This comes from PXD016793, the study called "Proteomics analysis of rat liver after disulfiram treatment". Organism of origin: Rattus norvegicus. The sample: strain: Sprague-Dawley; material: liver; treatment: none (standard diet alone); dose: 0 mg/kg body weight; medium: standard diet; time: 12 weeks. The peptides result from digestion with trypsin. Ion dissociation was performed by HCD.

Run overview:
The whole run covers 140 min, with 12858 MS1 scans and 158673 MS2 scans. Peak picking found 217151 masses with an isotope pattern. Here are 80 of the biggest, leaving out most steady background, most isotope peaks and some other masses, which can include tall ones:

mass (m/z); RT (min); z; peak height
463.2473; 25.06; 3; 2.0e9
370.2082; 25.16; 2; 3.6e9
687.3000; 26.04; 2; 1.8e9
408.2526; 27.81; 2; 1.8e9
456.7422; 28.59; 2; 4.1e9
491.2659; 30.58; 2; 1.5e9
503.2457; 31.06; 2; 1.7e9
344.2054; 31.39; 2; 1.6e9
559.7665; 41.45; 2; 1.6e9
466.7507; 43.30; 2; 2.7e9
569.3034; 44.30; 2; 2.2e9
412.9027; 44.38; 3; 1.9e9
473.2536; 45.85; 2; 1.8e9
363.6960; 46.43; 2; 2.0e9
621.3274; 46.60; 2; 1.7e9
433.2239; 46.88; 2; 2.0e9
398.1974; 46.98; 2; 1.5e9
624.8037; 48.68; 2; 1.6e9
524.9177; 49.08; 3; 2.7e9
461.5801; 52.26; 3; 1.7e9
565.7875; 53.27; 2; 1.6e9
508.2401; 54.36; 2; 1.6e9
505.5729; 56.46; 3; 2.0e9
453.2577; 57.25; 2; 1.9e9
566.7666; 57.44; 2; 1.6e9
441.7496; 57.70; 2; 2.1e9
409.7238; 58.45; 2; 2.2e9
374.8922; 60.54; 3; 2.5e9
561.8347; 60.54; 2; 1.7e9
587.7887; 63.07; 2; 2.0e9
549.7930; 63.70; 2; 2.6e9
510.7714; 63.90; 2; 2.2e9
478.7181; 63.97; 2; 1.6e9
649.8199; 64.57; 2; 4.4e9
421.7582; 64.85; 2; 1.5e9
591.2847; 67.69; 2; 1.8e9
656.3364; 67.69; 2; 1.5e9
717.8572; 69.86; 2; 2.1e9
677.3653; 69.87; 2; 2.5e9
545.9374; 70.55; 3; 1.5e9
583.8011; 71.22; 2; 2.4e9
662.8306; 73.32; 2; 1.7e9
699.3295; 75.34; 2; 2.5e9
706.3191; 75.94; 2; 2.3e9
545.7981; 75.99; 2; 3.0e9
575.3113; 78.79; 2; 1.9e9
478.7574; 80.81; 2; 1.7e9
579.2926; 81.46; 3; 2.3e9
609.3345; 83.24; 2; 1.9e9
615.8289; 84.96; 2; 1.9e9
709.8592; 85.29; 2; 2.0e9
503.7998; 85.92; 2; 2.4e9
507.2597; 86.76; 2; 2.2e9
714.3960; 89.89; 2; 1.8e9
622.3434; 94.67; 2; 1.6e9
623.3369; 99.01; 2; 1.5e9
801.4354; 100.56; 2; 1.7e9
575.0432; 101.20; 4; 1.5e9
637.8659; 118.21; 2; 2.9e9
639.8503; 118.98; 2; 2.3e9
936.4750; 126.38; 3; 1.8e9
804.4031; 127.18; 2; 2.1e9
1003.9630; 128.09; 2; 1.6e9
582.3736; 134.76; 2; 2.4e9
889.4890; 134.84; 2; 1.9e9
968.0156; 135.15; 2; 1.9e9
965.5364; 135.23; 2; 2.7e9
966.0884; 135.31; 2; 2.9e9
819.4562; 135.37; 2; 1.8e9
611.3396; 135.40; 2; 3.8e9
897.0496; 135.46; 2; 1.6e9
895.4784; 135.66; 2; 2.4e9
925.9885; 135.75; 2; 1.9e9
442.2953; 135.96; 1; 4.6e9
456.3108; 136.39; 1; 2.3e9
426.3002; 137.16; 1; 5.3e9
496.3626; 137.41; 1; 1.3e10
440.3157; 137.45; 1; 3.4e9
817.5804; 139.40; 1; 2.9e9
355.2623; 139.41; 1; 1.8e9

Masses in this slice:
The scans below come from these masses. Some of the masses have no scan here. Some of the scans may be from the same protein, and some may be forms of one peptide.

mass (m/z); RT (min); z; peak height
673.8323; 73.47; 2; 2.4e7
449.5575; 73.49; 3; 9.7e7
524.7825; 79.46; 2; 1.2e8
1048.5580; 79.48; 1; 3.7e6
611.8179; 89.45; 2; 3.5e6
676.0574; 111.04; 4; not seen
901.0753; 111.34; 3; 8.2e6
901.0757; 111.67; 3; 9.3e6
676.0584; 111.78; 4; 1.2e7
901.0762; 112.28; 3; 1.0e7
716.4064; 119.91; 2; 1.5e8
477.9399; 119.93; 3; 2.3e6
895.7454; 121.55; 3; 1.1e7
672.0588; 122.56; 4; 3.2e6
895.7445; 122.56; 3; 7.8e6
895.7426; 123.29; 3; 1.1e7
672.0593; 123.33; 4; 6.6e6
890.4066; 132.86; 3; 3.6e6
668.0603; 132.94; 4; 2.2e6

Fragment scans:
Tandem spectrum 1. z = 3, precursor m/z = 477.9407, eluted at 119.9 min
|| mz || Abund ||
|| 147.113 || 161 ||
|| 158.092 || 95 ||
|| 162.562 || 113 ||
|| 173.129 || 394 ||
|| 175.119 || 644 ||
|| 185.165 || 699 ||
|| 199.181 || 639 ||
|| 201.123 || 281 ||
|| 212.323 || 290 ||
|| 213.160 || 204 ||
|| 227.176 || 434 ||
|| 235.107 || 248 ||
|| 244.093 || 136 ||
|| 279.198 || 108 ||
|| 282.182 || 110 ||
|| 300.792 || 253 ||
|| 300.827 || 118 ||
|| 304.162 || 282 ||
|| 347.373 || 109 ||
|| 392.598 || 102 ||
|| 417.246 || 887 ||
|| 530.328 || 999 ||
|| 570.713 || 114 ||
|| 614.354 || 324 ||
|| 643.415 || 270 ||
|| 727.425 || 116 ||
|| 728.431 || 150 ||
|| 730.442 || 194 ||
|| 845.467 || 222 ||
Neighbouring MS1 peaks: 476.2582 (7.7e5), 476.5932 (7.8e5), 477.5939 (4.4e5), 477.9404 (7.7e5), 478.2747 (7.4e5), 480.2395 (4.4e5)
Peaks accounted for:
* 175.12 = y1
* 304.16 = y2
* 417.25 = y3
* 530.33 = y4
* 643.42 = y5
* 730.44 = y6
* 845.47 = y7
* 213.16 = b2
* 158.09 = y1-NH3
* 282.18 = b3-H2O
* 185.17 = a2
* 173.13 = int(IS-CO)
* 199.18 = int(LI-CO)
* 201.12 = int(IS)
* 227.18 = int(LI)
Putative peptide: VISSSLDSLILER 99%
From: Bile acid-CoA:amino acid N-acyltransferase (Baat, Q63276)

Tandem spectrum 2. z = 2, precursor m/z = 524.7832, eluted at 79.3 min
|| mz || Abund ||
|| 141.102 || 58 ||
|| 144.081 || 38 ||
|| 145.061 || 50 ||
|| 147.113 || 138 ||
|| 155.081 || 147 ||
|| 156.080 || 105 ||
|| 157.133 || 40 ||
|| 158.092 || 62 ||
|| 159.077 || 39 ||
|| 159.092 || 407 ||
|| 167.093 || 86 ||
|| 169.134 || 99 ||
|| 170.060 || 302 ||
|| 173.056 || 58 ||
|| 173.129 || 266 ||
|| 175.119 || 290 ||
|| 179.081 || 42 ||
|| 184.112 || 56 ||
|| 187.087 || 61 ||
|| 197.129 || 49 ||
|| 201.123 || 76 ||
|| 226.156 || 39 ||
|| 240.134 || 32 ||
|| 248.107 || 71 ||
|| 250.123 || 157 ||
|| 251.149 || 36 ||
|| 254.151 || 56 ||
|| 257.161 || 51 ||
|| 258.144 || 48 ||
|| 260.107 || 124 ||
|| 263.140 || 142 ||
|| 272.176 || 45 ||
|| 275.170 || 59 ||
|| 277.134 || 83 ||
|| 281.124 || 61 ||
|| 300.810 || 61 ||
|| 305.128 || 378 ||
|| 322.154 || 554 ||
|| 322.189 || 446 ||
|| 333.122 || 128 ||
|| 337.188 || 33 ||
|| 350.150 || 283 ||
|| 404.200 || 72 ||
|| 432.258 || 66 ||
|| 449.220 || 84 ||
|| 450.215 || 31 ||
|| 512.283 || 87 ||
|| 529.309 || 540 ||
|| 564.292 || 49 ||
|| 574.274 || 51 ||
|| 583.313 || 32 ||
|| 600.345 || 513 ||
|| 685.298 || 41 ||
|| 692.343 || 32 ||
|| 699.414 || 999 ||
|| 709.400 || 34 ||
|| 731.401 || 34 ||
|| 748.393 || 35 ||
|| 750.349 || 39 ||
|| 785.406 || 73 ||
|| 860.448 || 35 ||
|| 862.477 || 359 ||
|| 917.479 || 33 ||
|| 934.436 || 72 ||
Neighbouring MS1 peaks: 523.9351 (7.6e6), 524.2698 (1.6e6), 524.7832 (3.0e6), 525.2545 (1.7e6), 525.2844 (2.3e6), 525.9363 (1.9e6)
Peaks accounted for:
* 175.12 = y1
* 432.26 = y4
* 529.31 = y5
* 600.35 = y6
* 699.41 = y7
* 862.48 = y8
* 350.15 = b2
* 449.22 = b3
* 158.09 = y1-NH3
* 512.28 = y5-NH3
* 322.15 = a2
* 155.08 = int(PG)
* 173.13 = int(VT-CO)
* 201.12 = int(VT)
* 240.13 = int(GVT-H2O)
* 254.15 = int(PGV)
* 258.14 = int(GVT)
* 263.14 = int(YV)
* 159.09 = Imm-W
Putative peptide: WYVAPGVTR 99%
From: Bile acid-CoA:amino acid N-acyltransferase (Baat, Q63276)

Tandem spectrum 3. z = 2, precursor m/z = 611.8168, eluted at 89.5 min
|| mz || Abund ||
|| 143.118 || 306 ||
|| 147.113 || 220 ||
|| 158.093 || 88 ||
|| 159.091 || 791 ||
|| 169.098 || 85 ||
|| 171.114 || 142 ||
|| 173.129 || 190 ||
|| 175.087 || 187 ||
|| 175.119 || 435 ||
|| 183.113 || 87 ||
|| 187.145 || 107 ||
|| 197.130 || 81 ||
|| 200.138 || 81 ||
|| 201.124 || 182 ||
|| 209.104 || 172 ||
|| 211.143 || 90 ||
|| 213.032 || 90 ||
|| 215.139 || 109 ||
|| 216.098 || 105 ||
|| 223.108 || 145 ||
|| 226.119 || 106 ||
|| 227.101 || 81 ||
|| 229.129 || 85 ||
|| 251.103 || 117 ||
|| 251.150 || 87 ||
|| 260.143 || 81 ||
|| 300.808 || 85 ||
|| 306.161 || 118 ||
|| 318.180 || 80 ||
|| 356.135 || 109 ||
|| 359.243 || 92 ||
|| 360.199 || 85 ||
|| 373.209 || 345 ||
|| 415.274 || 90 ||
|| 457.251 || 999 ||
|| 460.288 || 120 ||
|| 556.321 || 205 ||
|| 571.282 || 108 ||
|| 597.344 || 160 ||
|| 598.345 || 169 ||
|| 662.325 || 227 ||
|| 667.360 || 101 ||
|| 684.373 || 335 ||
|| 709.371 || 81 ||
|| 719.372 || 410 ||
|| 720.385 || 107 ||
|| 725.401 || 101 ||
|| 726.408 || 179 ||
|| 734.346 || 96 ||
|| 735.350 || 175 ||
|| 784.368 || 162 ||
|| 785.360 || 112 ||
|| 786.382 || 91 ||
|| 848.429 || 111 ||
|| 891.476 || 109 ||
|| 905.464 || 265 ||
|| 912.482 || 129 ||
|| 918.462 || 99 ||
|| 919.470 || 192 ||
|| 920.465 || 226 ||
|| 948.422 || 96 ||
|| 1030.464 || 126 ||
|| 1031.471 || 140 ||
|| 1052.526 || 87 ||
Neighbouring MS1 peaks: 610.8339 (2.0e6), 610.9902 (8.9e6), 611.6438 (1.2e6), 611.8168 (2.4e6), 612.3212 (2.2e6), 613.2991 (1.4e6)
Peaks accounted for:
* 147.11 = y1
* 373.21 = y3
* 719.37 = y6
* 905.46 = y7
* 1052.53 = y8
* 171.11 = b2
* 318.18 = b3
* 143.12 = a2
* 159.09 = Imm-W
Putative peptide: GLFWSMKPEK 98%
From: Bile acid-CoA:amino acid N-acyltransferase (Baat, Q63276)

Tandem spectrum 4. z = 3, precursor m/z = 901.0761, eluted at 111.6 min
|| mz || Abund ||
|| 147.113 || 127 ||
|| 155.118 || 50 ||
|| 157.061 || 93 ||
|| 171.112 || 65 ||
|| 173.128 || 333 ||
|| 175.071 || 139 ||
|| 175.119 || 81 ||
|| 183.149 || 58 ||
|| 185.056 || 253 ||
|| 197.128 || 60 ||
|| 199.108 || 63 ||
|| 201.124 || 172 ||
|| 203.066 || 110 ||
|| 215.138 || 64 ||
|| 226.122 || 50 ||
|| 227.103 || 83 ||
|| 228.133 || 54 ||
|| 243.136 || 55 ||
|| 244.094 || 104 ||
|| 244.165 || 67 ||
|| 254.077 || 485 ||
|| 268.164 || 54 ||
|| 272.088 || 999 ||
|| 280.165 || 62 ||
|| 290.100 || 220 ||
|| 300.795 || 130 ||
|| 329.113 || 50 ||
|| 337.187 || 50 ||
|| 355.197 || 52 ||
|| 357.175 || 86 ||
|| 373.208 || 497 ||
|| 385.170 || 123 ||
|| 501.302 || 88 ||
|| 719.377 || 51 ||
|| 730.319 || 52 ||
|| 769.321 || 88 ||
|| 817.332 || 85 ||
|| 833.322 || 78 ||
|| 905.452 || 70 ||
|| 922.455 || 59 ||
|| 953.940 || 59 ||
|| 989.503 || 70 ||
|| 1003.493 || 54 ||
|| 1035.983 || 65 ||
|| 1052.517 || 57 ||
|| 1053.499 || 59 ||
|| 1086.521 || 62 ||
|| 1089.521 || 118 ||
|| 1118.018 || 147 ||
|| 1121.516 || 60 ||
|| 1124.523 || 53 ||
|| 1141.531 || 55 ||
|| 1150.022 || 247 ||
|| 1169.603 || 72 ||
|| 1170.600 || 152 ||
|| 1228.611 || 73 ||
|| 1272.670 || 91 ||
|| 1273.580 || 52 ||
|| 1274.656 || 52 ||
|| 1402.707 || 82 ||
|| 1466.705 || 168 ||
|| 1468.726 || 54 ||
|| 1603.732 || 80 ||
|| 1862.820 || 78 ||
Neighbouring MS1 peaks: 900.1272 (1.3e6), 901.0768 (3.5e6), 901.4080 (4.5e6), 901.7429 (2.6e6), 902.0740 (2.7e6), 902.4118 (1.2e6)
Compared with scan 3, this peptide measures about 1478.59 Da heavier. Shared peaks include scan 3's y1, y3, y6, y7 and y8.
Peaks accounted for:
* 147.11 = y1
* 373.21 = y3
* 501.30 = y4
* 719.38 = y6
* 905.45 = y7
* 1052.52 = y8
* 1466.71 = y12
* 953.94 = y16++
* 1121.52 = y19++
* 1150.02 = y20++
* 203.07 = b2
* 290.10 = b3
* 355.20 = y3-H2O
* 1118.02 = y20-CH4SO++
* 185.06 = b2-H2O
* 272.09 = b3-H2O
* 385.17 = b4-H2O
* 175.07 = a2
* 171.11 = int(LG)
* 173.13 = int(SL-CO)
* 199.11 = int(PE-CO)
* 201.12 = int(SL)
* 227.10 = int(PE)
* 228.13 = int(LGG)
Putative peptide: DSSLGGDYM(ox)GVHPM(ox)GLFWSMKPEK 99%
From: Bile acid-CoA:amino acid N-acyltransferase (Baat, Q63276)

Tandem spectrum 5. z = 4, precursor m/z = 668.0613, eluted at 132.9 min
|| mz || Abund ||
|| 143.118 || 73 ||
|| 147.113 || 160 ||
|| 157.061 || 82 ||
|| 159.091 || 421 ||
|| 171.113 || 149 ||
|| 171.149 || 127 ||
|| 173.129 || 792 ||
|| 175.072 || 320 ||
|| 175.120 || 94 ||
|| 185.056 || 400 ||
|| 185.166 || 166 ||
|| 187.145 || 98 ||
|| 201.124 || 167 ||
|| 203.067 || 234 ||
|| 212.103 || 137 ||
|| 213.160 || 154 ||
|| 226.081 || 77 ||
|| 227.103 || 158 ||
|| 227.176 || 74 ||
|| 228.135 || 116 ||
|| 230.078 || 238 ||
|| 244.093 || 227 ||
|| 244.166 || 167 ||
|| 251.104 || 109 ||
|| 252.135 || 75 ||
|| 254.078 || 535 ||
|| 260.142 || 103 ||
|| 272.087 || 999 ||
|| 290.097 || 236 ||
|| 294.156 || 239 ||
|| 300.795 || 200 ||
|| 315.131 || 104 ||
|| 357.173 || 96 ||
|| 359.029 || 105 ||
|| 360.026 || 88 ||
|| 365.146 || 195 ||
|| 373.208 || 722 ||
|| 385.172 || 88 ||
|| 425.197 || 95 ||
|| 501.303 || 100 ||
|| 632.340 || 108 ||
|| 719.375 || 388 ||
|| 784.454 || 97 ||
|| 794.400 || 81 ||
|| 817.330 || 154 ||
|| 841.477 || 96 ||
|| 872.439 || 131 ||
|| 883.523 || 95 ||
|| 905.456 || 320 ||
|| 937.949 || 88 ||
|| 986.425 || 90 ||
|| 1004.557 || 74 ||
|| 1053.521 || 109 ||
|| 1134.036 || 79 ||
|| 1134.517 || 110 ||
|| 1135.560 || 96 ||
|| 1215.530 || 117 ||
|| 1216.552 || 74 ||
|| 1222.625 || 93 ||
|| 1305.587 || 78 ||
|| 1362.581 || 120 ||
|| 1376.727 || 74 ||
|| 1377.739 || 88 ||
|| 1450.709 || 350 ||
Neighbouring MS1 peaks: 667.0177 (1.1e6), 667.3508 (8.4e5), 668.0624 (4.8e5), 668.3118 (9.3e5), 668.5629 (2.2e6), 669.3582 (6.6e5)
Against scan 4, the neutral mass is about 31.99 Da lighter. The peaks in common include that scan's b2, b3, y1, y3, y4, y6 and y7. Moved by the same mass, divided by the ion's charge: scan 4's y16++ to 937.95, y20++ to 1134.04.
Peaks accounted for:
* 147.11 = y1
* 373.21 = y3
* 501.30 = y4
* 632.34 = y5
* 719.38 = y6
* 905.46 = y7
* 1222.63 = y10
* 1450.71 = y12
* 794.40 = y13++
* 872.44 = y15++
* 937.95 = y16++
* 1134.04 = y20++
* 203.07 = b2
* 290.10 = b3
* 185.06 = b2-H2O
* 272.09 = b3-H2O
* 385.17 = b4-H2O
* 175.07 = a2
* 143.12 = int(LG-CO)
* 171.11 = int(LG)
* 173.13 = int(SL-CO)
* 201.12 = int(SL)
* 227.10 = int(PE)
* 228.14 = int(LGG)
* 230.08 = int(GGD)
* 260.14 = int(MK)
* 294.16 = int(GVH)
* 425.20 = int(MGVH)
* 159.09 = Imm-W
Putative peptide: DSSLGGDYMGVHPMGLFWSMKPEK 99%
From: Bile acid-CoA:amino acid N-acyltransferase (Baat, Q63276)

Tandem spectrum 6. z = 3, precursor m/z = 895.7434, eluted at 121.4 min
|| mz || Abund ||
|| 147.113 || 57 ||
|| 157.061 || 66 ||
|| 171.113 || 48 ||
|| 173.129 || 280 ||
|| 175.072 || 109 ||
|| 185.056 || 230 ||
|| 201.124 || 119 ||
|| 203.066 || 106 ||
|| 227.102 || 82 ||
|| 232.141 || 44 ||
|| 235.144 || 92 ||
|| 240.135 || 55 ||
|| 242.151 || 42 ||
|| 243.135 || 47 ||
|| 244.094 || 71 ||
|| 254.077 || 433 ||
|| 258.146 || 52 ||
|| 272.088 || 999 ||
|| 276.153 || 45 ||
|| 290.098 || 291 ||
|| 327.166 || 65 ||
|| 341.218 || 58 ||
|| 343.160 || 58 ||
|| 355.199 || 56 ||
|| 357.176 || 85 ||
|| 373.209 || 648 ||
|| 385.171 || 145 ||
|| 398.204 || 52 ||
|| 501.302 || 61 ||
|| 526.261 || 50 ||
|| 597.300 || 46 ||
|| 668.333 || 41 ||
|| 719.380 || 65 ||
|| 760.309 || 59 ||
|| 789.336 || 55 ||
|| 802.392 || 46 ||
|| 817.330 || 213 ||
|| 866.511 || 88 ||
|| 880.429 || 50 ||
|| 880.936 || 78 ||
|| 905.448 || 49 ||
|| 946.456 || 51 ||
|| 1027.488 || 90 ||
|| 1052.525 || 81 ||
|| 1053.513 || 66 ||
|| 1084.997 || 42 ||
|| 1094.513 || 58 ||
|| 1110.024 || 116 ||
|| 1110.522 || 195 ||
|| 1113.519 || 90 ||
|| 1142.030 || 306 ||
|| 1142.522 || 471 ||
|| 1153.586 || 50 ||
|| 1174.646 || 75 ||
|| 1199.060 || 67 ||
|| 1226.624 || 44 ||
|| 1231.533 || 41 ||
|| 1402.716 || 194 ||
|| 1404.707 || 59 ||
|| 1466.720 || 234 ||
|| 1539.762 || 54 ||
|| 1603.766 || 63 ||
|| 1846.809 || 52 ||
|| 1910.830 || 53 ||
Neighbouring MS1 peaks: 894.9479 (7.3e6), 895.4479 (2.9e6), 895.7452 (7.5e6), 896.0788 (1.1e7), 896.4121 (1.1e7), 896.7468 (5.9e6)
Relative to scan 4, this peptide measures about 16.00 Da lighter. The peaks in common include scan 4's b3, y1, y3, y4, y6, y7, y8 and y12. Moved by the same mass, divided by the ion's charge: that scan's y19++ to 1113.52, y20++ to 1142.03.
Peaks accounted for:
* 147.11 = y1
* 276.15 = y2
* 373.21 = y3
* 501.30 = y4
* 719.38 = y6
* 905.45 = y7
* 1052.53 = y8
* 1466.72 = y12
* 1603.77 = y13
* 802.39 = y13++
* 880.43 = y15++
* 1027.49 = y17++
* 1085.00 = y18++
* 1113.52 = y19++
* 1142.03 = y20++
* 203.07 = b2
* 290.10 = b3
* 258.15 = y2-H2O
* 355.20 = y3-H2O
* 242.15 = y4-H2O++
* 1402.72 = y12-CH4SO
* 1110.02 = y20-CH4SO++
* 185.06 = b2-H2O
* 272.09 = b3-H2O
* 385.17 = b4-H2O
* 175.07 = a2
* 171.11 = int(LG)
* 173.13 = int(SL-CO)
* 201.12 = int(SL)
* 227.10 = int(PE)
* 343.16 = int(LGGD)
* 880.94 = y15++ isotope
* 1110.52 = y20-CH4SO++ isotope
* 1142.52 = y20++ isotope
Putative peptide: DSSLGGDYMGVHPM(ox)GLFWSMKPEK 99%
From: Bile acid-CoA:amino acid N-acyltransferase (Baat, Q63276)

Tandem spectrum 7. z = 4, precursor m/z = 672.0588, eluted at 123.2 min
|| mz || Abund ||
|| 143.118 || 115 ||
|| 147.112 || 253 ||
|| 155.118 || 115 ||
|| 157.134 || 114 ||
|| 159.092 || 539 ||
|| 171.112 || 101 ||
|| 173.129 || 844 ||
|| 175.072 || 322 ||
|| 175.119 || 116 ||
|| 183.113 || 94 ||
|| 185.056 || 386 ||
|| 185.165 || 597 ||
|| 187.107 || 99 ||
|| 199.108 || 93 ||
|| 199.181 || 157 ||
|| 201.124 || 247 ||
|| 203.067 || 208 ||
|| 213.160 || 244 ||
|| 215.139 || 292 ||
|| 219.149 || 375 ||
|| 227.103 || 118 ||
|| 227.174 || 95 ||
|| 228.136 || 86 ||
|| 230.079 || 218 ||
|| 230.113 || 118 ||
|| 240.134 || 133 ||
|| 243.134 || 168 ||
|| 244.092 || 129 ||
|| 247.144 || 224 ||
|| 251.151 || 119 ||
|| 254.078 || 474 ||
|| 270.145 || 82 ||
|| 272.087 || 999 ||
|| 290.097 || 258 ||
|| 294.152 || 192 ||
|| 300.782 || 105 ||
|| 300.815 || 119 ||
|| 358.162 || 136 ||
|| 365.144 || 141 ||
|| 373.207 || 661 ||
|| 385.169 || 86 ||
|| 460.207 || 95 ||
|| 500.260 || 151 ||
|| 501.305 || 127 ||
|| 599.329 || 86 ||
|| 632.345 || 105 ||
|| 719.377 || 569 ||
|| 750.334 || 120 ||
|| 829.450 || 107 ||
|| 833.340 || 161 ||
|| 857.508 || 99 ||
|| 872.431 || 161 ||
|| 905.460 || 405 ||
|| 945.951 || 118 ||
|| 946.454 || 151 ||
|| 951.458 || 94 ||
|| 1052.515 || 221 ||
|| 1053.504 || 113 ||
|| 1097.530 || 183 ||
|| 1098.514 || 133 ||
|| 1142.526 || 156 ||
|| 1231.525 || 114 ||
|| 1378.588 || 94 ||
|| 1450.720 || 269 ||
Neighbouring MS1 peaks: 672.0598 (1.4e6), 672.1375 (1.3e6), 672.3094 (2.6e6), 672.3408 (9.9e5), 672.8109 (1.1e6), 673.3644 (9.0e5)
The same neutral mass as scan 6, in a different charge state, but 2 min later. A modification may sit on another residue here, which would move the fragments between the two sites. Recurring here: that scan's b2, b3, y1, y3, y4, y6, y7 and y8.
Peaks accounted for:
* 147.11 = y1
* 373.21 = y3
* 187.11 = y3++
* 501.31 = y4
* 251.15 = y4++
* 632.35 = y5
* 719.38 = y6
* 905.46 = y7
* 1052.52 = y8
* 1450.72 = y12
* 872.43 = y15++
* 945.95 = y16++
* 203.07 = b2
* 290.10 = b3
* 460.21 = b5
* 185.06 = b2-H2O
* 272.09 = b3-H2O
* 385.17 = b4-H2O
* 175.07 = a2
* 143.12 = int(LG-CO)
* 171.11 = int(LG)
* 173.13 = int(SL-CO)
* 183.11 = int(SL-H2O)
* 199.11 = int(PE-CO)
* 201.12 = int(SL)
* 227.10 = int(PE)
* 228.14 = int(LGG)
* 230.08 = int(GGD)
* 159.09 = Imm-W
* 946.45 = y16++ isotope
Putative peptide: DSSLGGDYM(ox)GVHPMGLFWSMKPEK 98%
From: Bile acid-CoA:amino acid N-acyltransferase (Baat, Q63276)

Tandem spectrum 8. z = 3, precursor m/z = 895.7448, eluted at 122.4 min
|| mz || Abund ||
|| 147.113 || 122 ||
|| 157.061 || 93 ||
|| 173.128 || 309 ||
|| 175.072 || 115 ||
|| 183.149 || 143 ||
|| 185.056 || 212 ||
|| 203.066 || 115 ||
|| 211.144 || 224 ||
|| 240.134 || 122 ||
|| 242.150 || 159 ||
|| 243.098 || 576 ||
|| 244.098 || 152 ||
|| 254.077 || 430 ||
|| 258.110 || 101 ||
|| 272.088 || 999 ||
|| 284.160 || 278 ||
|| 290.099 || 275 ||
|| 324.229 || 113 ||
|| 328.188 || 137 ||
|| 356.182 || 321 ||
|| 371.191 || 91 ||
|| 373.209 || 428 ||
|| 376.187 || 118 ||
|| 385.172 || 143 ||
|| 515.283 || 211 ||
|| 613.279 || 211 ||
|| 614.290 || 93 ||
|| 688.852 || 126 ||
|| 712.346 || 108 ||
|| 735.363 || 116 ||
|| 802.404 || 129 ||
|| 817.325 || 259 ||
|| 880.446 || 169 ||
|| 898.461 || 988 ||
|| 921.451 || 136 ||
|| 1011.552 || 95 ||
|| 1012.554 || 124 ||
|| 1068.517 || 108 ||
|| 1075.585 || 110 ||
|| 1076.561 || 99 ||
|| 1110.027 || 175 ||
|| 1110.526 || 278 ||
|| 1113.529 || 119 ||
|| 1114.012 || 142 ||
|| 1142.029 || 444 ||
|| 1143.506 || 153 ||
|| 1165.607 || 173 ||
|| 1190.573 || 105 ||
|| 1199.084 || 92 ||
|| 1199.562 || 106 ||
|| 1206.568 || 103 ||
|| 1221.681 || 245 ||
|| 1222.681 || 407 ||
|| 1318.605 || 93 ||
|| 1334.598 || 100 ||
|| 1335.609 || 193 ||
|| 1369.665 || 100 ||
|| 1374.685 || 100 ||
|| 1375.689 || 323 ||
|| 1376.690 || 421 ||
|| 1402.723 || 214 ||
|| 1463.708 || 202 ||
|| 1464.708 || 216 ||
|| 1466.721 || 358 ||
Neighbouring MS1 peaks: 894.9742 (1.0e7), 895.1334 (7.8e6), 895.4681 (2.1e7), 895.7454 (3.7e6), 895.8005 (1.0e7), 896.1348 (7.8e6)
The same precursor as scan 6. A modification may sit on another residue here, which would move the fragments between the two sites. The peaks in common include that scan's b3, y1, y3, y12, y13++, y15++, y19++ and y20++.
Peaks accounted for:
* 147.11 = y1
* 373.21 = y3
* 735.36 = y6
* 921.45 = y7
* 1068.52 = y8
* 1369.67 = y11
* 1466.72 = y12
* 802.40 = y13++
* 880.45 = y15++
* 1113.53 = y19++
* 1142.03 = y20++
* 203.07 = b2
* 290.10 = b3
* 356.18 = y3-NH3
* 242.15 = y4-H2O++
* 1402.72 = y12-CH4SO
* 1110.03 = y20-CH4SO++
* 185.06 = b2-H2O
* 272.09 = b3-H2O
* 385.17 = b4-H2O
* 175.07 = a2
* 1110.53 = y20-CH4SO++ isotope
Putative peptide: DSSLGGDYMGVHPMGLFWSM(ox)KPEK 99%
From: Bile acid-CoA:amino acid N-acyltransferase (Baat, Q63276)

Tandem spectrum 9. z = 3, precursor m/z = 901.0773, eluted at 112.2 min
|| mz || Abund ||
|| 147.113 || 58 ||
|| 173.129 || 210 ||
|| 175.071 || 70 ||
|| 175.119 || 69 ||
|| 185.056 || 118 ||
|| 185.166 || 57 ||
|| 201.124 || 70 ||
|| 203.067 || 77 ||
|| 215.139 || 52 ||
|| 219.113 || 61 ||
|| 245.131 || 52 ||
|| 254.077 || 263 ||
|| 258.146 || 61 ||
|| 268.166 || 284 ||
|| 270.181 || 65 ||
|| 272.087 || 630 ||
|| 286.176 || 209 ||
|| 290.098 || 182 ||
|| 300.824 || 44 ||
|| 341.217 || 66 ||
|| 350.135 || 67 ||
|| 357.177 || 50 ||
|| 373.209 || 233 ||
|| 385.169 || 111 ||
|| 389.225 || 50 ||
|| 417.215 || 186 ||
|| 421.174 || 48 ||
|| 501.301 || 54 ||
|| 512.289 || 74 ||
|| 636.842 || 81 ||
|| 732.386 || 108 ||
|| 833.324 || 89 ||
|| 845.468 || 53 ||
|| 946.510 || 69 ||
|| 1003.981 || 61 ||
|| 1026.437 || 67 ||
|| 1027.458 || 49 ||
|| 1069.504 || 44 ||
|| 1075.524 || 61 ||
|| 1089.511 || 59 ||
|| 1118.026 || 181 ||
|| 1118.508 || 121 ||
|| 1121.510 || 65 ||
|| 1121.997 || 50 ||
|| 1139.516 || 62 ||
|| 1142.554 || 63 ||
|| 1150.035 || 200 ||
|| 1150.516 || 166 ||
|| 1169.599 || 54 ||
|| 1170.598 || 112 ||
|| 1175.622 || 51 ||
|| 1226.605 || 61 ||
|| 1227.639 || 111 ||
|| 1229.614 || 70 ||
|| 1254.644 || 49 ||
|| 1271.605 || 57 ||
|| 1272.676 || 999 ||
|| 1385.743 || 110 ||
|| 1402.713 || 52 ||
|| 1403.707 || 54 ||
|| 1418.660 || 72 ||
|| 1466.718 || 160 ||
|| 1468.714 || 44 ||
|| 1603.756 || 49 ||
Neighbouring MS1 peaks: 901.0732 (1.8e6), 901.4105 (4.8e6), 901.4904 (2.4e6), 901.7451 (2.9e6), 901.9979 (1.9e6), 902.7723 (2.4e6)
Same precursor as scan 4. A modification may sit on another residue here, which would move the fragments between the two sites. Recurring here: scan 4's b2, b3, y1, y3, y4, y12, y19++ and y20++.
Peaks accounted for:
* 147.11 = y1
* 373.21 = y3
* 501.30 = y4
* 1466.72 = y12
* 1603.76 = y13
* 1121.51 = y19++
* 1150.04 = y20++
* 203.07 = b2
* 290.10 = b3
* 1027.46 = b19++
* 258.15 = y2-H2O
* 1402.71 = y12-CH4SO
* 1089.51 = y19-CH4SO++
* 1118.03 = y20-CH4SO++
* 185.06 = b2-H2O
* 272.09 = b3-H2O
* 385.17 = b4-H2O
* 175.07 = a2
* 1403.71 = y12-CH4SO isotope
Putative peptide: DSSLGGDYM(ox)GVHPMGLFWSM(ox)KPEK 55%; else DSSLGGDYM(ox)GVHPM(ox)GLFWSMKPEK 35%
From: Bile acid-CoA:amino acid N-acyltransferase (Baat, Q63276)

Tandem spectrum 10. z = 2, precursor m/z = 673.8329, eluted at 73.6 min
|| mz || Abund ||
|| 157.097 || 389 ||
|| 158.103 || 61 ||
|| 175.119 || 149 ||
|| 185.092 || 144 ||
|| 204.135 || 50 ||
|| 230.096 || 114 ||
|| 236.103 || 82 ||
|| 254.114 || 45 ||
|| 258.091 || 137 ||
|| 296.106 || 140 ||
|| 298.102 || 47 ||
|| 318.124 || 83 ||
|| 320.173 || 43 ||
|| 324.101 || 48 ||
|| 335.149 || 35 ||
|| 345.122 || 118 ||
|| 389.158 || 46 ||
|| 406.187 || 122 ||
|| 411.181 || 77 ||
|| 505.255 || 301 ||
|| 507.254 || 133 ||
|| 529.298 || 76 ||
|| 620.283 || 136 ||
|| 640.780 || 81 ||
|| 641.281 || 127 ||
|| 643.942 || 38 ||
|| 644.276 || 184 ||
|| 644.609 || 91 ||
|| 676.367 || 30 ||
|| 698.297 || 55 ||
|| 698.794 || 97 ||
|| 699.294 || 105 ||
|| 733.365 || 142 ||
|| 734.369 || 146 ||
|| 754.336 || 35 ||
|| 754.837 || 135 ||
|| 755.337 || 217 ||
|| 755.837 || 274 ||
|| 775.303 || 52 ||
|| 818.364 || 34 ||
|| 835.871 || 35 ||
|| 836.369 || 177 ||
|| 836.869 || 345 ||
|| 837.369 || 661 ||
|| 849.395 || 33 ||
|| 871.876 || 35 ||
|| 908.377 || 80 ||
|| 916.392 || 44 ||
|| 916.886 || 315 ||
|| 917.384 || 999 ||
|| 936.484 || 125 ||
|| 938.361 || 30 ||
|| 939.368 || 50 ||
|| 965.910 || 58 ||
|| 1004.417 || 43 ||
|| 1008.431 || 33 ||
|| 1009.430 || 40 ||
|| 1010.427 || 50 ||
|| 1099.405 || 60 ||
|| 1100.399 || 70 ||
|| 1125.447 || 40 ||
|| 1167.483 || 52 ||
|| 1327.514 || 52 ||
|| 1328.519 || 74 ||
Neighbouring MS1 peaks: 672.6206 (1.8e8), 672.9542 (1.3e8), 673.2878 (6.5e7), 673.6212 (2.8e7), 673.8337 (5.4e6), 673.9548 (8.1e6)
Peaks accounted for:
* 204.14 = y2
* 529.30 = y5
* 676.37 = y6
* 936.48 = y8
* 411.18 = b3
* 818.36 = b6
Putative peptide: LC(cam)HPYFPVEGK 90%
From: Bile acid-CoA:amino acid N-acyltransferase (Baat, Q63276)
Likely co-fragmented peptide: SPC(cam)YIDRDC(cam)DLDVAC(cam)R, 3+, precursor 672.28. Ions: y1 175.12, b2 185.09, y2 335.15, b3 345.12, y3 406.19, y4 505.26, y5 620.28, y6 733.37, y8 1008.43

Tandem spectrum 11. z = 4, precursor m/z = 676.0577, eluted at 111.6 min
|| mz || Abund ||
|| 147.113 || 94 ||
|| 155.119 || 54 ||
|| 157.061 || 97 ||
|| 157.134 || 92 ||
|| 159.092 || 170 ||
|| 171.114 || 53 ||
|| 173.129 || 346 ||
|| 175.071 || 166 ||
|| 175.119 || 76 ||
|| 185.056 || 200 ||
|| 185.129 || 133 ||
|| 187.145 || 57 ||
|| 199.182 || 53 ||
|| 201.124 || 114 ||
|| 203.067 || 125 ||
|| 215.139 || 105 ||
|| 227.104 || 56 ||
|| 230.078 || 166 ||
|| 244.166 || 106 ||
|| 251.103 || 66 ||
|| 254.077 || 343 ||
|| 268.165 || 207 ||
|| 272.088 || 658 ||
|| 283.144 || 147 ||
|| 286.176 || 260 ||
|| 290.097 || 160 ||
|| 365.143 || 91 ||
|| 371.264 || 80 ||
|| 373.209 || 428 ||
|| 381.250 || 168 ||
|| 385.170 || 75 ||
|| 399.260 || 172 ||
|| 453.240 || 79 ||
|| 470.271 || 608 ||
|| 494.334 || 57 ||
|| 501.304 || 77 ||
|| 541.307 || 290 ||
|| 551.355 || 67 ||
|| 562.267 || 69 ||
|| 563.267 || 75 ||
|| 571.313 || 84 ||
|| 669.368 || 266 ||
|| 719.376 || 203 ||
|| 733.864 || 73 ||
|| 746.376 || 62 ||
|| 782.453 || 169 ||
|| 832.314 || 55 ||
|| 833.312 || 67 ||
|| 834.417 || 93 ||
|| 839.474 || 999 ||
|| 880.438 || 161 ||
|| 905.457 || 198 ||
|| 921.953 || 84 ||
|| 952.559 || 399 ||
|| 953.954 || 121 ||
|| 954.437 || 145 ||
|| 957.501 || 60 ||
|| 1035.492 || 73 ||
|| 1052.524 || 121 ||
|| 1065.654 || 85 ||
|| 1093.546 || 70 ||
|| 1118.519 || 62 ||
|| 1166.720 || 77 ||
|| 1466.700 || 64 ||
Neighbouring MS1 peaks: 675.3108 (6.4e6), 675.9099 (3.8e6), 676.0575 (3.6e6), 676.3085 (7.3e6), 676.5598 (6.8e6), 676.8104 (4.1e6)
Same neutral mass as scan 4, in a different charge state and at about the same time. The peaks in common include scan 4's b3, y1, y3, y4, y6, y7, y8 and y16++.
Peaks accounted for:
* 147.11 = y1
* 373.21 = y3
* 501.30 = y4
* 719.38 = y6
* 905.46 = y7
* 1052.52 = y8
* 733.86 = y12++
* 880.44 = y15++
* 953.95 = y16++
* 1035.49 = y17++
* 203.07 = b2
* 290.10 = b3
* 921.95 = y16-CH4SO++
* 185.06 = b2-H2O
* 272.09 = b3-H2O
* 385.17 = b4-H2O
* 175.07 = a2
* 230.08 = int(GGD)
* 562.27 = int(PM(ox)GLF)
* 159.09 = Imm-W
Putative peptide: DSSLGGDYM(ox)GVHPM(ox)GLFWSMKPEK 99%
From: Bile acid-CoA:amino acid N-acyltransferase (Baat, Q63276)
Likely co-fragmented peptide: LATLLGLQAPPTR, 2+, precursor 675.91. Ions: y1 175.12, b2 185.13, b3 286.18, b4 399.26, y4 470.27, y5 541.31, y6 669.37, y7 782.45, y8 839.47, y9 952.56

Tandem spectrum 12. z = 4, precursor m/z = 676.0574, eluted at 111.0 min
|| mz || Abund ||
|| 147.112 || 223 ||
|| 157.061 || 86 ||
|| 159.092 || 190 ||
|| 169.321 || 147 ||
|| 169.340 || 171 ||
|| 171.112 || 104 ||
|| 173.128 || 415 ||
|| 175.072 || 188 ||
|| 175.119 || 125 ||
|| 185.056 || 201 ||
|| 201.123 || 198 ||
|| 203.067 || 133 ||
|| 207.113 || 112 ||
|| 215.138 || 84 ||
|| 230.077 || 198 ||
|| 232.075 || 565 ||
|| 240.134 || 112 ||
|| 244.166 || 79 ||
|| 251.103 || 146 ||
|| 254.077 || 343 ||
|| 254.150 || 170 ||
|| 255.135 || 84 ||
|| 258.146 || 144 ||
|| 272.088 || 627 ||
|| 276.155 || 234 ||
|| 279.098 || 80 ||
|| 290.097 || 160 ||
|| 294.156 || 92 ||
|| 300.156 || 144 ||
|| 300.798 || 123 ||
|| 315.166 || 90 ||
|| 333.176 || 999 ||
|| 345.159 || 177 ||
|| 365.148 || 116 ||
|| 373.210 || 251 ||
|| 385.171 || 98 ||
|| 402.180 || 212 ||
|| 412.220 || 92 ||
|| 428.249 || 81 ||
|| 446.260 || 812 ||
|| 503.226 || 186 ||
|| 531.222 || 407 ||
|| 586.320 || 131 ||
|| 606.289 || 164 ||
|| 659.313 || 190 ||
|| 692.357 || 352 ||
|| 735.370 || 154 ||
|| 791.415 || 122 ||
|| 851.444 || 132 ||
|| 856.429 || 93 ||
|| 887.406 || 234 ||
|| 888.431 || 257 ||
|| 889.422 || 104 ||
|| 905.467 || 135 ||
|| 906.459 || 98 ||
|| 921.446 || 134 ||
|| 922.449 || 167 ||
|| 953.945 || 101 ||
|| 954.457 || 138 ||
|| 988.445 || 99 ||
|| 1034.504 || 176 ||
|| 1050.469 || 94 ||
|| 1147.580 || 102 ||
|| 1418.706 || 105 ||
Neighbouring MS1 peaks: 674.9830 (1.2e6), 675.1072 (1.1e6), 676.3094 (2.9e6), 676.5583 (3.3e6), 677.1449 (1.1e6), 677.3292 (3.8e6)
The same precursor as scan 11. A modification may sit on another residue here, which would move the fragments between the two sites. Recurring here: scan 11's b2, b3, y1, y3 and y16++.
Peaks accounted for:
* 147.11 = y1
* 276.16 = y2
* 373.21 = y3
* 735.37 = y6
* 921.45 = y7
* 888.43 = y15++
* 953.95 = y16++
* 203.07 = b2
* 290.10 = b3
* 258.15 = y2-H2O
* 1418.71 = y12-CH4SO
* 856.43 = y15-CH4SO++
* 185.06 = b2-H2O
* 272.09 = b3-H2O
* 385.17 = b4-H2O
* 175.07 = a2
* 230.08 = int(GGD)
* 294.16 = int(GVH)
* 315.17 = int(SLGG)
* 159.09 = Imm-W
Putative peptide: DSSLGGDYMGVHPM(ox)GLFWSM(ox)KPEK 85%
From: Bile acid-CoA:amino acid N-acyltransferase (Baat, Q63276)

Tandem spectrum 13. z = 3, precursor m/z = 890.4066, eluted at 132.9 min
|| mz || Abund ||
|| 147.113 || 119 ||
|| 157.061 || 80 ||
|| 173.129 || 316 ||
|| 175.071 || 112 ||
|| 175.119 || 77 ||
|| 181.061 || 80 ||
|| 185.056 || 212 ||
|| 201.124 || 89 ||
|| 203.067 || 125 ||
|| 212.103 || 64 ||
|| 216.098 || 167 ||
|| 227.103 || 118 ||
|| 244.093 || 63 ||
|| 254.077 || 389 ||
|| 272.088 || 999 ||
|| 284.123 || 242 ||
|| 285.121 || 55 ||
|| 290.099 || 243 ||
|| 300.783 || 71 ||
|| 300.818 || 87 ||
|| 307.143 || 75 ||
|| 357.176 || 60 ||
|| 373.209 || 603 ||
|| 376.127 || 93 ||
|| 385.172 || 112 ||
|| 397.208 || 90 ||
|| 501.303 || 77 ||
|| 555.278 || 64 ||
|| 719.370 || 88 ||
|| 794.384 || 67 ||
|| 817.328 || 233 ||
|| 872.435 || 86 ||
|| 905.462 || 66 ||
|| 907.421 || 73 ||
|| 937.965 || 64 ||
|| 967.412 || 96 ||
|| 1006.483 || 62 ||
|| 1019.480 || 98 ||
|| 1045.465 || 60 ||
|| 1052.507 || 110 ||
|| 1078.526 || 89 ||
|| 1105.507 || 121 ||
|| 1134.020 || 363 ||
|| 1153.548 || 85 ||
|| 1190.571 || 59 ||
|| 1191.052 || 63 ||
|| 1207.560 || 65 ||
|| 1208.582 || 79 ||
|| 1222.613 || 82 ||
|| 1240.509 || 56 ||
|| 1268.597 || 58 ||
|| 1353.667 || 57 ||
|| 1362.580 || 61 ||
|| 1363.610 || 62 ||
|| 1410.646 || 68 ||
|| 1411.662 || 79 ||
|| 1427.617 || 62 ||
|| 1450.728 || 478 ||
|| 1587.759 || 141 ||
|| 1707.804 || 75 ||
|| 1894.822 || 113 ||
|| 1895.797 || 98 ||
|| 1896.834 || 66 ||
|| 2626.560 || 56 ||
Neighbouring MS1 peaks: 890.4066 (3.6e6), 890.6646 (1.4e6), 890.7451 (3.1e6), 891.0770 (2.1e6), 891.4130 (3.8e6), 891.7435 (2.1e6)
Same neutral mass as scan 5, at another charge and at about the same time. Shared peaks include that scan's y6, y7, y10, y12, y13++, y15++, y16++ and y20++.
Peaks accounted for:
* 147.11 = y1
* 373.21 = y3
* 501.30 = y4
* 719.37 = y6
* 905.46 = y7
* 1052.51 = y8
* 1222.61 = y10
* 1353.67 = y11
* 1450.73 = y12
* 1587.76 = y13
* 794.38 = y13++
* 872.44 = y15++
* 937.97 = y16++
* 1019.48 = y17++
* 1105.51 = y19++
* 1134.02 = y20++
* 1190.57 = y21++
* 203.07 = b2
* 290.10 = b3
* 1268.60 = y23-H2O++
* 185.06 = b2-H2O
* 272.09 = b3-H2O
* 385.17 = b4-H2O
* 175.07 = a2
* 173.13 = int(SL-CO)
* 201.12 = int(SL)
* 227.10 = int(PE)
Putative peptide: DSSLGGDYMGVHPMGLFWSMKPEK 90%
From: Bile acid-CoA:amino acid N-acyltransferase (Baat, Q63276)

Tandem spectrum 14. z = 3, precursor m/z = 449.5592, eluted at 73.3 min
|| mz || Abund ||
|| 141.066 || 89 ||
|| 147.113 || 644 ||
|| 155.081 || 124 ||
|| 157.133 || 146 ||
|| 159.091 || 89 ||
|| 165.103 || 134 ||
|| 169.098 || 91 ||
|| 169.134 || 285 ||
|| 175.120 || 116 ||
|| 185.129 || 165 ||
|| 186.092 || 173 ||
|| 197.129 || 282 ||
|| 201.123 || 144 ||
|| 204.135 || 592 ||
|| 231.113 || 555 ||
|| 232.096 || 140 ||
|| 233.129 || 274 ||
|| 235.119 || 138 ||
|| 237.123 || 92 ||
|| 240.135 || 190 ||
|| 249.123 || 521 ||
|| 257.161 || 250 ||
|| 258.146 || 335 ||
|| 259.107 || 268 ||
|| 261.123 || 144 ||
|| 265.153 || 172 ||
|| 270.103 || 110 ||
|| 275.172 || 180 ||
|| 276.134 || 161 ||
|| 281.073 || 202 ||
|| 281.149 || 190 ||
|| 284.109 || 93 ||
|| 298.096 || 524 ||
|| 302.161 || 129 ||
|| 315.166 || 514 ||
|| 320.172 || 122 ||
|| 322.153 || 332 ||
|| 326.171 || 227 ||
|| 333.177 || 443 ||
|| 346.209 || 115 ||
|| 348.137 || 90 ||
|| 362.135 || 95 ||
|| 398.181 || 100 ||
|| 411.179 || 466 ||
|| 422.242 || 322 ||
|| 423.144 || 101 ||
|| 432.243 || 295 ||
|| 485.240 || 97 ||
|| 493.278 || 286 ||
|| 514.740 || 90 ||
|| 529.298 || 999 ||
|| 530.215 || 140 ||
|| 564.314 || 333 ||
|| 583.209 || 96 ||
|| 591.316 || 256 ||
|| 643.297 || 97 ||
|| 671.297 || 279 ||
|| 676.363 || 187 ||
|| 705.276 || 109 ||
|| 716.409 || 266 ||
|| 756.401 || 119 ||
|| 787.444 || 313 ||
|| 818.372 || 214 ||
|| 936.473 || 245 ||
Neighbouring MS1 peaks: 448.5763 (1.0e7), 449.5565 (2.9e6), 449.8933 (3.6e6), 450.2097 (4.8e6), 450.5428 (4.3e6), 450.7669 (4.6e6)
Same neutral mass as scan 10, in a different charge state and at about the same time. The peaks in common include that scan's b3, b6, y2, y5 and y6.
Peaks accounted for:
* 147.11 = y1
* 204.14 = y2
* 333.18 = y3
* 432.24 = y4
* 529.30 = y5
* 265.15 = y5++
* 676.36 = y6
* 411.18 = b3
* 671.30 = b5
* 818.37 = b6
* 315.17 = y3-H2O
* 643.30 = a5
* 326.17 = int(PVE)
* 398.18 = int(HPY)
Putative peptide: LC(cam)HPYFPVEGK 99%
From: Bile acid-CoA:amino acid N-acyltransferase (Baat, Q63276)

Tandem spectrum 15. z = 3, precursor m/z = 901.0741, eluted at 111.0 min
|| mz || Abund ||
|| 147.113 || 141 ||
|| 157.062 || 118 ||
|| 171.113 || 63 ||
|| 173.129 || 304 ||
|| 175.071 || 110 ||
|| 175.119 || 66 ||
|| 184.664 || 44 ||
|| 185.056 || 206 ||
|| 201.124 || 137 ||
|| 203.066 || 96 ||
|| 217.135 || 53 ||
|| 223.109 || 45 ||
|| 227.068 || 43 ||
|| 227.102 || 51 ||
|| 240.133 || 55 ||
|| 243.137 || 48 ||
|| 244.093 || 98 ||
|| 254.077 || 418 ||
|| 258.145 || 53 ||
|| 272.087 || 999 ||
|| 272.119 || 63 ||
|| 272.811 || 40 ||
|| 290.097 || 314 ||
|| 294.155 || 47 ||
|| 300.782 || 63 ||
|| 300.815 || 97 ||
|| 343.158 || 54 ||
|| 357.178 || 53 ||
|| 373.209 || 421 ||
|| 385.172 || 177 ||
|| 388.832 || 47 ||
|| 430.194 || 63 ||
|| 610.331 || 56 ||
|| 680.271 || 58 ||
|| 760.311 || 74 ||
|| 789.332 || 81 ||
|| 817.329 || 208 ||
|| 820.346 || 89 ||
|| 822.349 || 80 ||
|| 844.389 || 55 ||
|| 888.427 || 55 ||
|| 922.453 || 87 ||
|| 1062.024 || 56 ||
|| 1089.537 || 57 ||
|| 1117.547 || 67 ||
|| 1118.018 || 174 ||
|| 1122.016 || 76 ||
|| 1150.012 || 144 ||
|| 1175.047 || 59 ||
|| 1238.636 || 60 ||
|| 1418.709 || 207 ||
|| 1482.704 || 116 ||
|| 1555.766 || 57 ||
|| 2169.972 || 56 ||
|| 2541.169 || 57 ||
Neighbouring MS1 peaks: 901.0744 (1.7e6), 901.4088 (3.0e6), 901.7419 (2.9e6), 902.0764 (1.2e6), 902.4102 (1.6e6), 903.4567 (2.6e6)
Same neutral mass as scan 12, in a different charge state and at about the same time. Recurring here: scan 12's b2, b3, y1, y3 and y15++.
Peaks accounted for:
* 147.11 = y1
* 373.21 = y3
* 1238.64 = y10
* 1482.70 = y12
* 888.43 = y15++
* 1150.01 = y20++
* 203.07 = b2
* 290.10 = b3
* 258.15 = y2-H2O
* 1418.71 = y12-CH4SO
* 1555.77 = y13-CH4SO
* 1118.02 = y20-CH4SO++
* 185.06 = b2-H2O
* 272.09 = b3-H2O
* 385.17 = b4-H2O
* 175.07 = a2
* 171.11 = int(LG)
* 173.13 = int(SL-CO)
* 201.12 = int(SL)
* 227.10 = int(PE)
* 294.16 = int(GVH)
* 343.16 = int(LGGD)
Putative peptide: DSSLGGDYMGVHPM(ox)GLFWSM(ox)KPEK 90%
From: Bile acid-CoA:amino acid N-acyltransferase (Baat, Q63276)

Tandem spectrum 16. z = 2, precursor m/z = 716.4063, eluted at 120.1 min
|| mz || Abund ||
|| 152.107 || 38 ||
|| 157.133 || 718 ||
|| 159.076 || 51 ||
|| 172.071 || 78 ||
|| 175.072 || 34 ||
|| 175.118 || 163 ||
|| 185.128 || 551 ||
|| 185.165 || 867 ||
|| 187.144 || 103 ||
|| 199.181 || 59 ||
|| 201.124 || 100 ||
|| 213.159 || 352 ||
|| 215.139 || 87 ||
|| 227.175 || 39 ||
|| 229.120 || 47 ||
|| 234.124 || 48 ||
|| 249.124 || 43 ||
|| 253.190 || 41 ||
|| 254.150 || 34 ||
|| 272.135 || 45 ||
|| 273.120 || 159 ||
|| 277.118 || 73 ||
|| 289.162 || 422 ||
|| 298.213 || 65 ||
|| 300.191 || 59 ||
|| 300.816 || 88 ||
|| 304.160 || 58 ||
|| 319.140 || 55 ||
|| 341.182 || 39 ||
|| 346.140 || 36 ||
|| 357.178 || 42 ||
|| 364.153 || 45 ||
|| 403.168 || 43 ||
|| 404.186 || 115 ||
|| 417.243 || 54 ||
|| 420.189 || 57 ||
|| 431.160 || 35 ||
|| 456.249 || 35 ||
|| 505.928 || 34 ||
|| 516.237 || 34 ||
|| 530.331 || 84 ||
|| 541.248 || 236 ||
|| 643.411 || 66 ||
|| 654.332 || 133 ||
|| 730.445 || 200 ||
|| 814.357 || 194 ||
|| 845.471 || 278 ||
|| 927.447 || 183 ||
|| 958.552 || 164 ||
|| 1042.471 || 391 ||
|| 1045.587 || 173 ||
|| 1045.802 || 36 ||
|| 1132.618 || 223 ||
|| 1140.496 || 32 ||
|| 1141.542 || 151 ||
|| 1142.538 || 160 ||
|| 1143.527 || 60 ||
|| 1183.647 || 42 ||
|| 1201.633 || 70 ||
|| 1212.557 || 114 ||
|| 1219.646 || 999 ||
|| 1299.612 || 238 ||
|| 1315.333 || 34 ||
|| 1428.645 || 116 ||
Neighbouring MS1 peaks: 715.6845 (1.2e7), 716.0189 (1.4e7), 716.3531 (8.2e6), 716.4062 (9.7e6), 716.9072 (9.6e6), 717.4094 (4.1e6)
The same neutral mass as scan 1, at another charge and at about the same time. The peaks in common include scan 1's b2, y1, y2, y3, y4, y5, y6 and y7.
Peaks accounted for:
* 175.12 = y1
* 304.16 = y2
* 417.24 = y3
* 530.33 = y4
* 643.41 = y5
* 730.45 = y6
* 845.47 = y7
* 958.55 = y8
* 1045.59 = y9
* 1132.62 = y10
* 1219.65 = y11
* 213.16 = b2
* 300.19 = b3
* 1201.63 = y11-H2O
* 456.25 = b5-H2O
* 185.17 = a2
* 175.07 = int(SS)
* 199.18 = int(LI-CO)
* 201.12 = int(IS)
* 227.18 = int(LI)
* 229.12 = int(LD)
Putative peptide: VISSSLDSLILER 99%
From: Bile acid-CoA:amino acid N-acyltransferase (Baat, Q63276)
Likely co-fragmented peptide: ALLTGNFESAVDLC(cam)LHDNR, 3+, precursor 715.69. Ions: b2 185.13, y2 289.16, b3 298.21, y3 404.19, y4 541.25, y5 654.33, y6 814.36, y7 927.45, y8 1042.47, y9 1141.54, y11 1299.61, y12 1428.65

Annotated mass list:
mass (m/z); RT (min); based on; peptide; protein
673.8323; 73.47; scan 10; LC(cam)HPYFPVEGK; Baat
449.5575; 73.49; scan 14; LC(cam)HPYFPVEGK; Baat
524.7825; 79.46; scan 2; WYVAPGVTR; Baat
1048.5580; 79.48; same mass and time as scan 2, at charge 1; WYVAPGVTR; Baat
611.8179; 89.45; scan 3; GLFWSMKPEK; Baat
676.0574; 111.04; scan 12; DSSLGGDYMGVHPM(ox)GLFWSM(ox)KPEK; Baat
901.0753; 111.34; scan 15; DSSLGGDYMGVHPM(ox)GLFWSM(ox)KPEK; Baat
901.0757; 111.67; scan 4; DSSLGGDYM(ox)GVHPM(ox)GLFWSMKPEK; Baat
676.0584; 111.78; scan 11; DSSLGGDYM(ox)GVHPM(ox)GLFWSMKPEK; Baat
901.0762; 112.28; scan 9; DSSLGGDYM(ox)GVHPMGLFWSM(ox)KPEK (site uncertain); Baat
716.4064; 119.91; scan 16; VISSSLDSLILER; Baat
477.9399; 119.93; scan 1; VISSSLDSLILER; Baat
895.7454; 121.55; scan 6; DSSLGGDYMGVHPM(ox)GLFWSMKPEK; Baat
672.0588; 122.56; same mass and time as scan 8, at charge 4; DSSLGGDYMGVHPMGLFWSM(ox)KPEK; Baat
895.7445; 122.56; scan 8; DSSLGGDYMGVHPMGLFWSM(ox)KPEK; Baat
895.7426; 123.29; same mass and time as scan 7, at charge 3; DSSLGGDYM(ox)GVHPMGLFWSMKPEK; Baat
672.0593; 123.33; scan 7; DSSLGGDYM(ox)GVHPMGLFWSMKPEK; Baat
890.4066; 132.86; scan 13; DSSLGGDYMGVHPMGLFWSMKPEK; Baat
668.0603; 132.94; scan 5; DSSLGGDYMGVHPMGLFWSMKPEK; Baat

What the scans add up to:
- Scans 1, 2, 3, 4, 5, 6, 7, 8, 9, 10, 11, 12, 13, 14, 15 and 16: 5 peptides of Bile acid-CoA:amino acid N-acyltransferase (Baat, Q63276). These scans cover residues 63-86 and 107-139 of its 420 residues.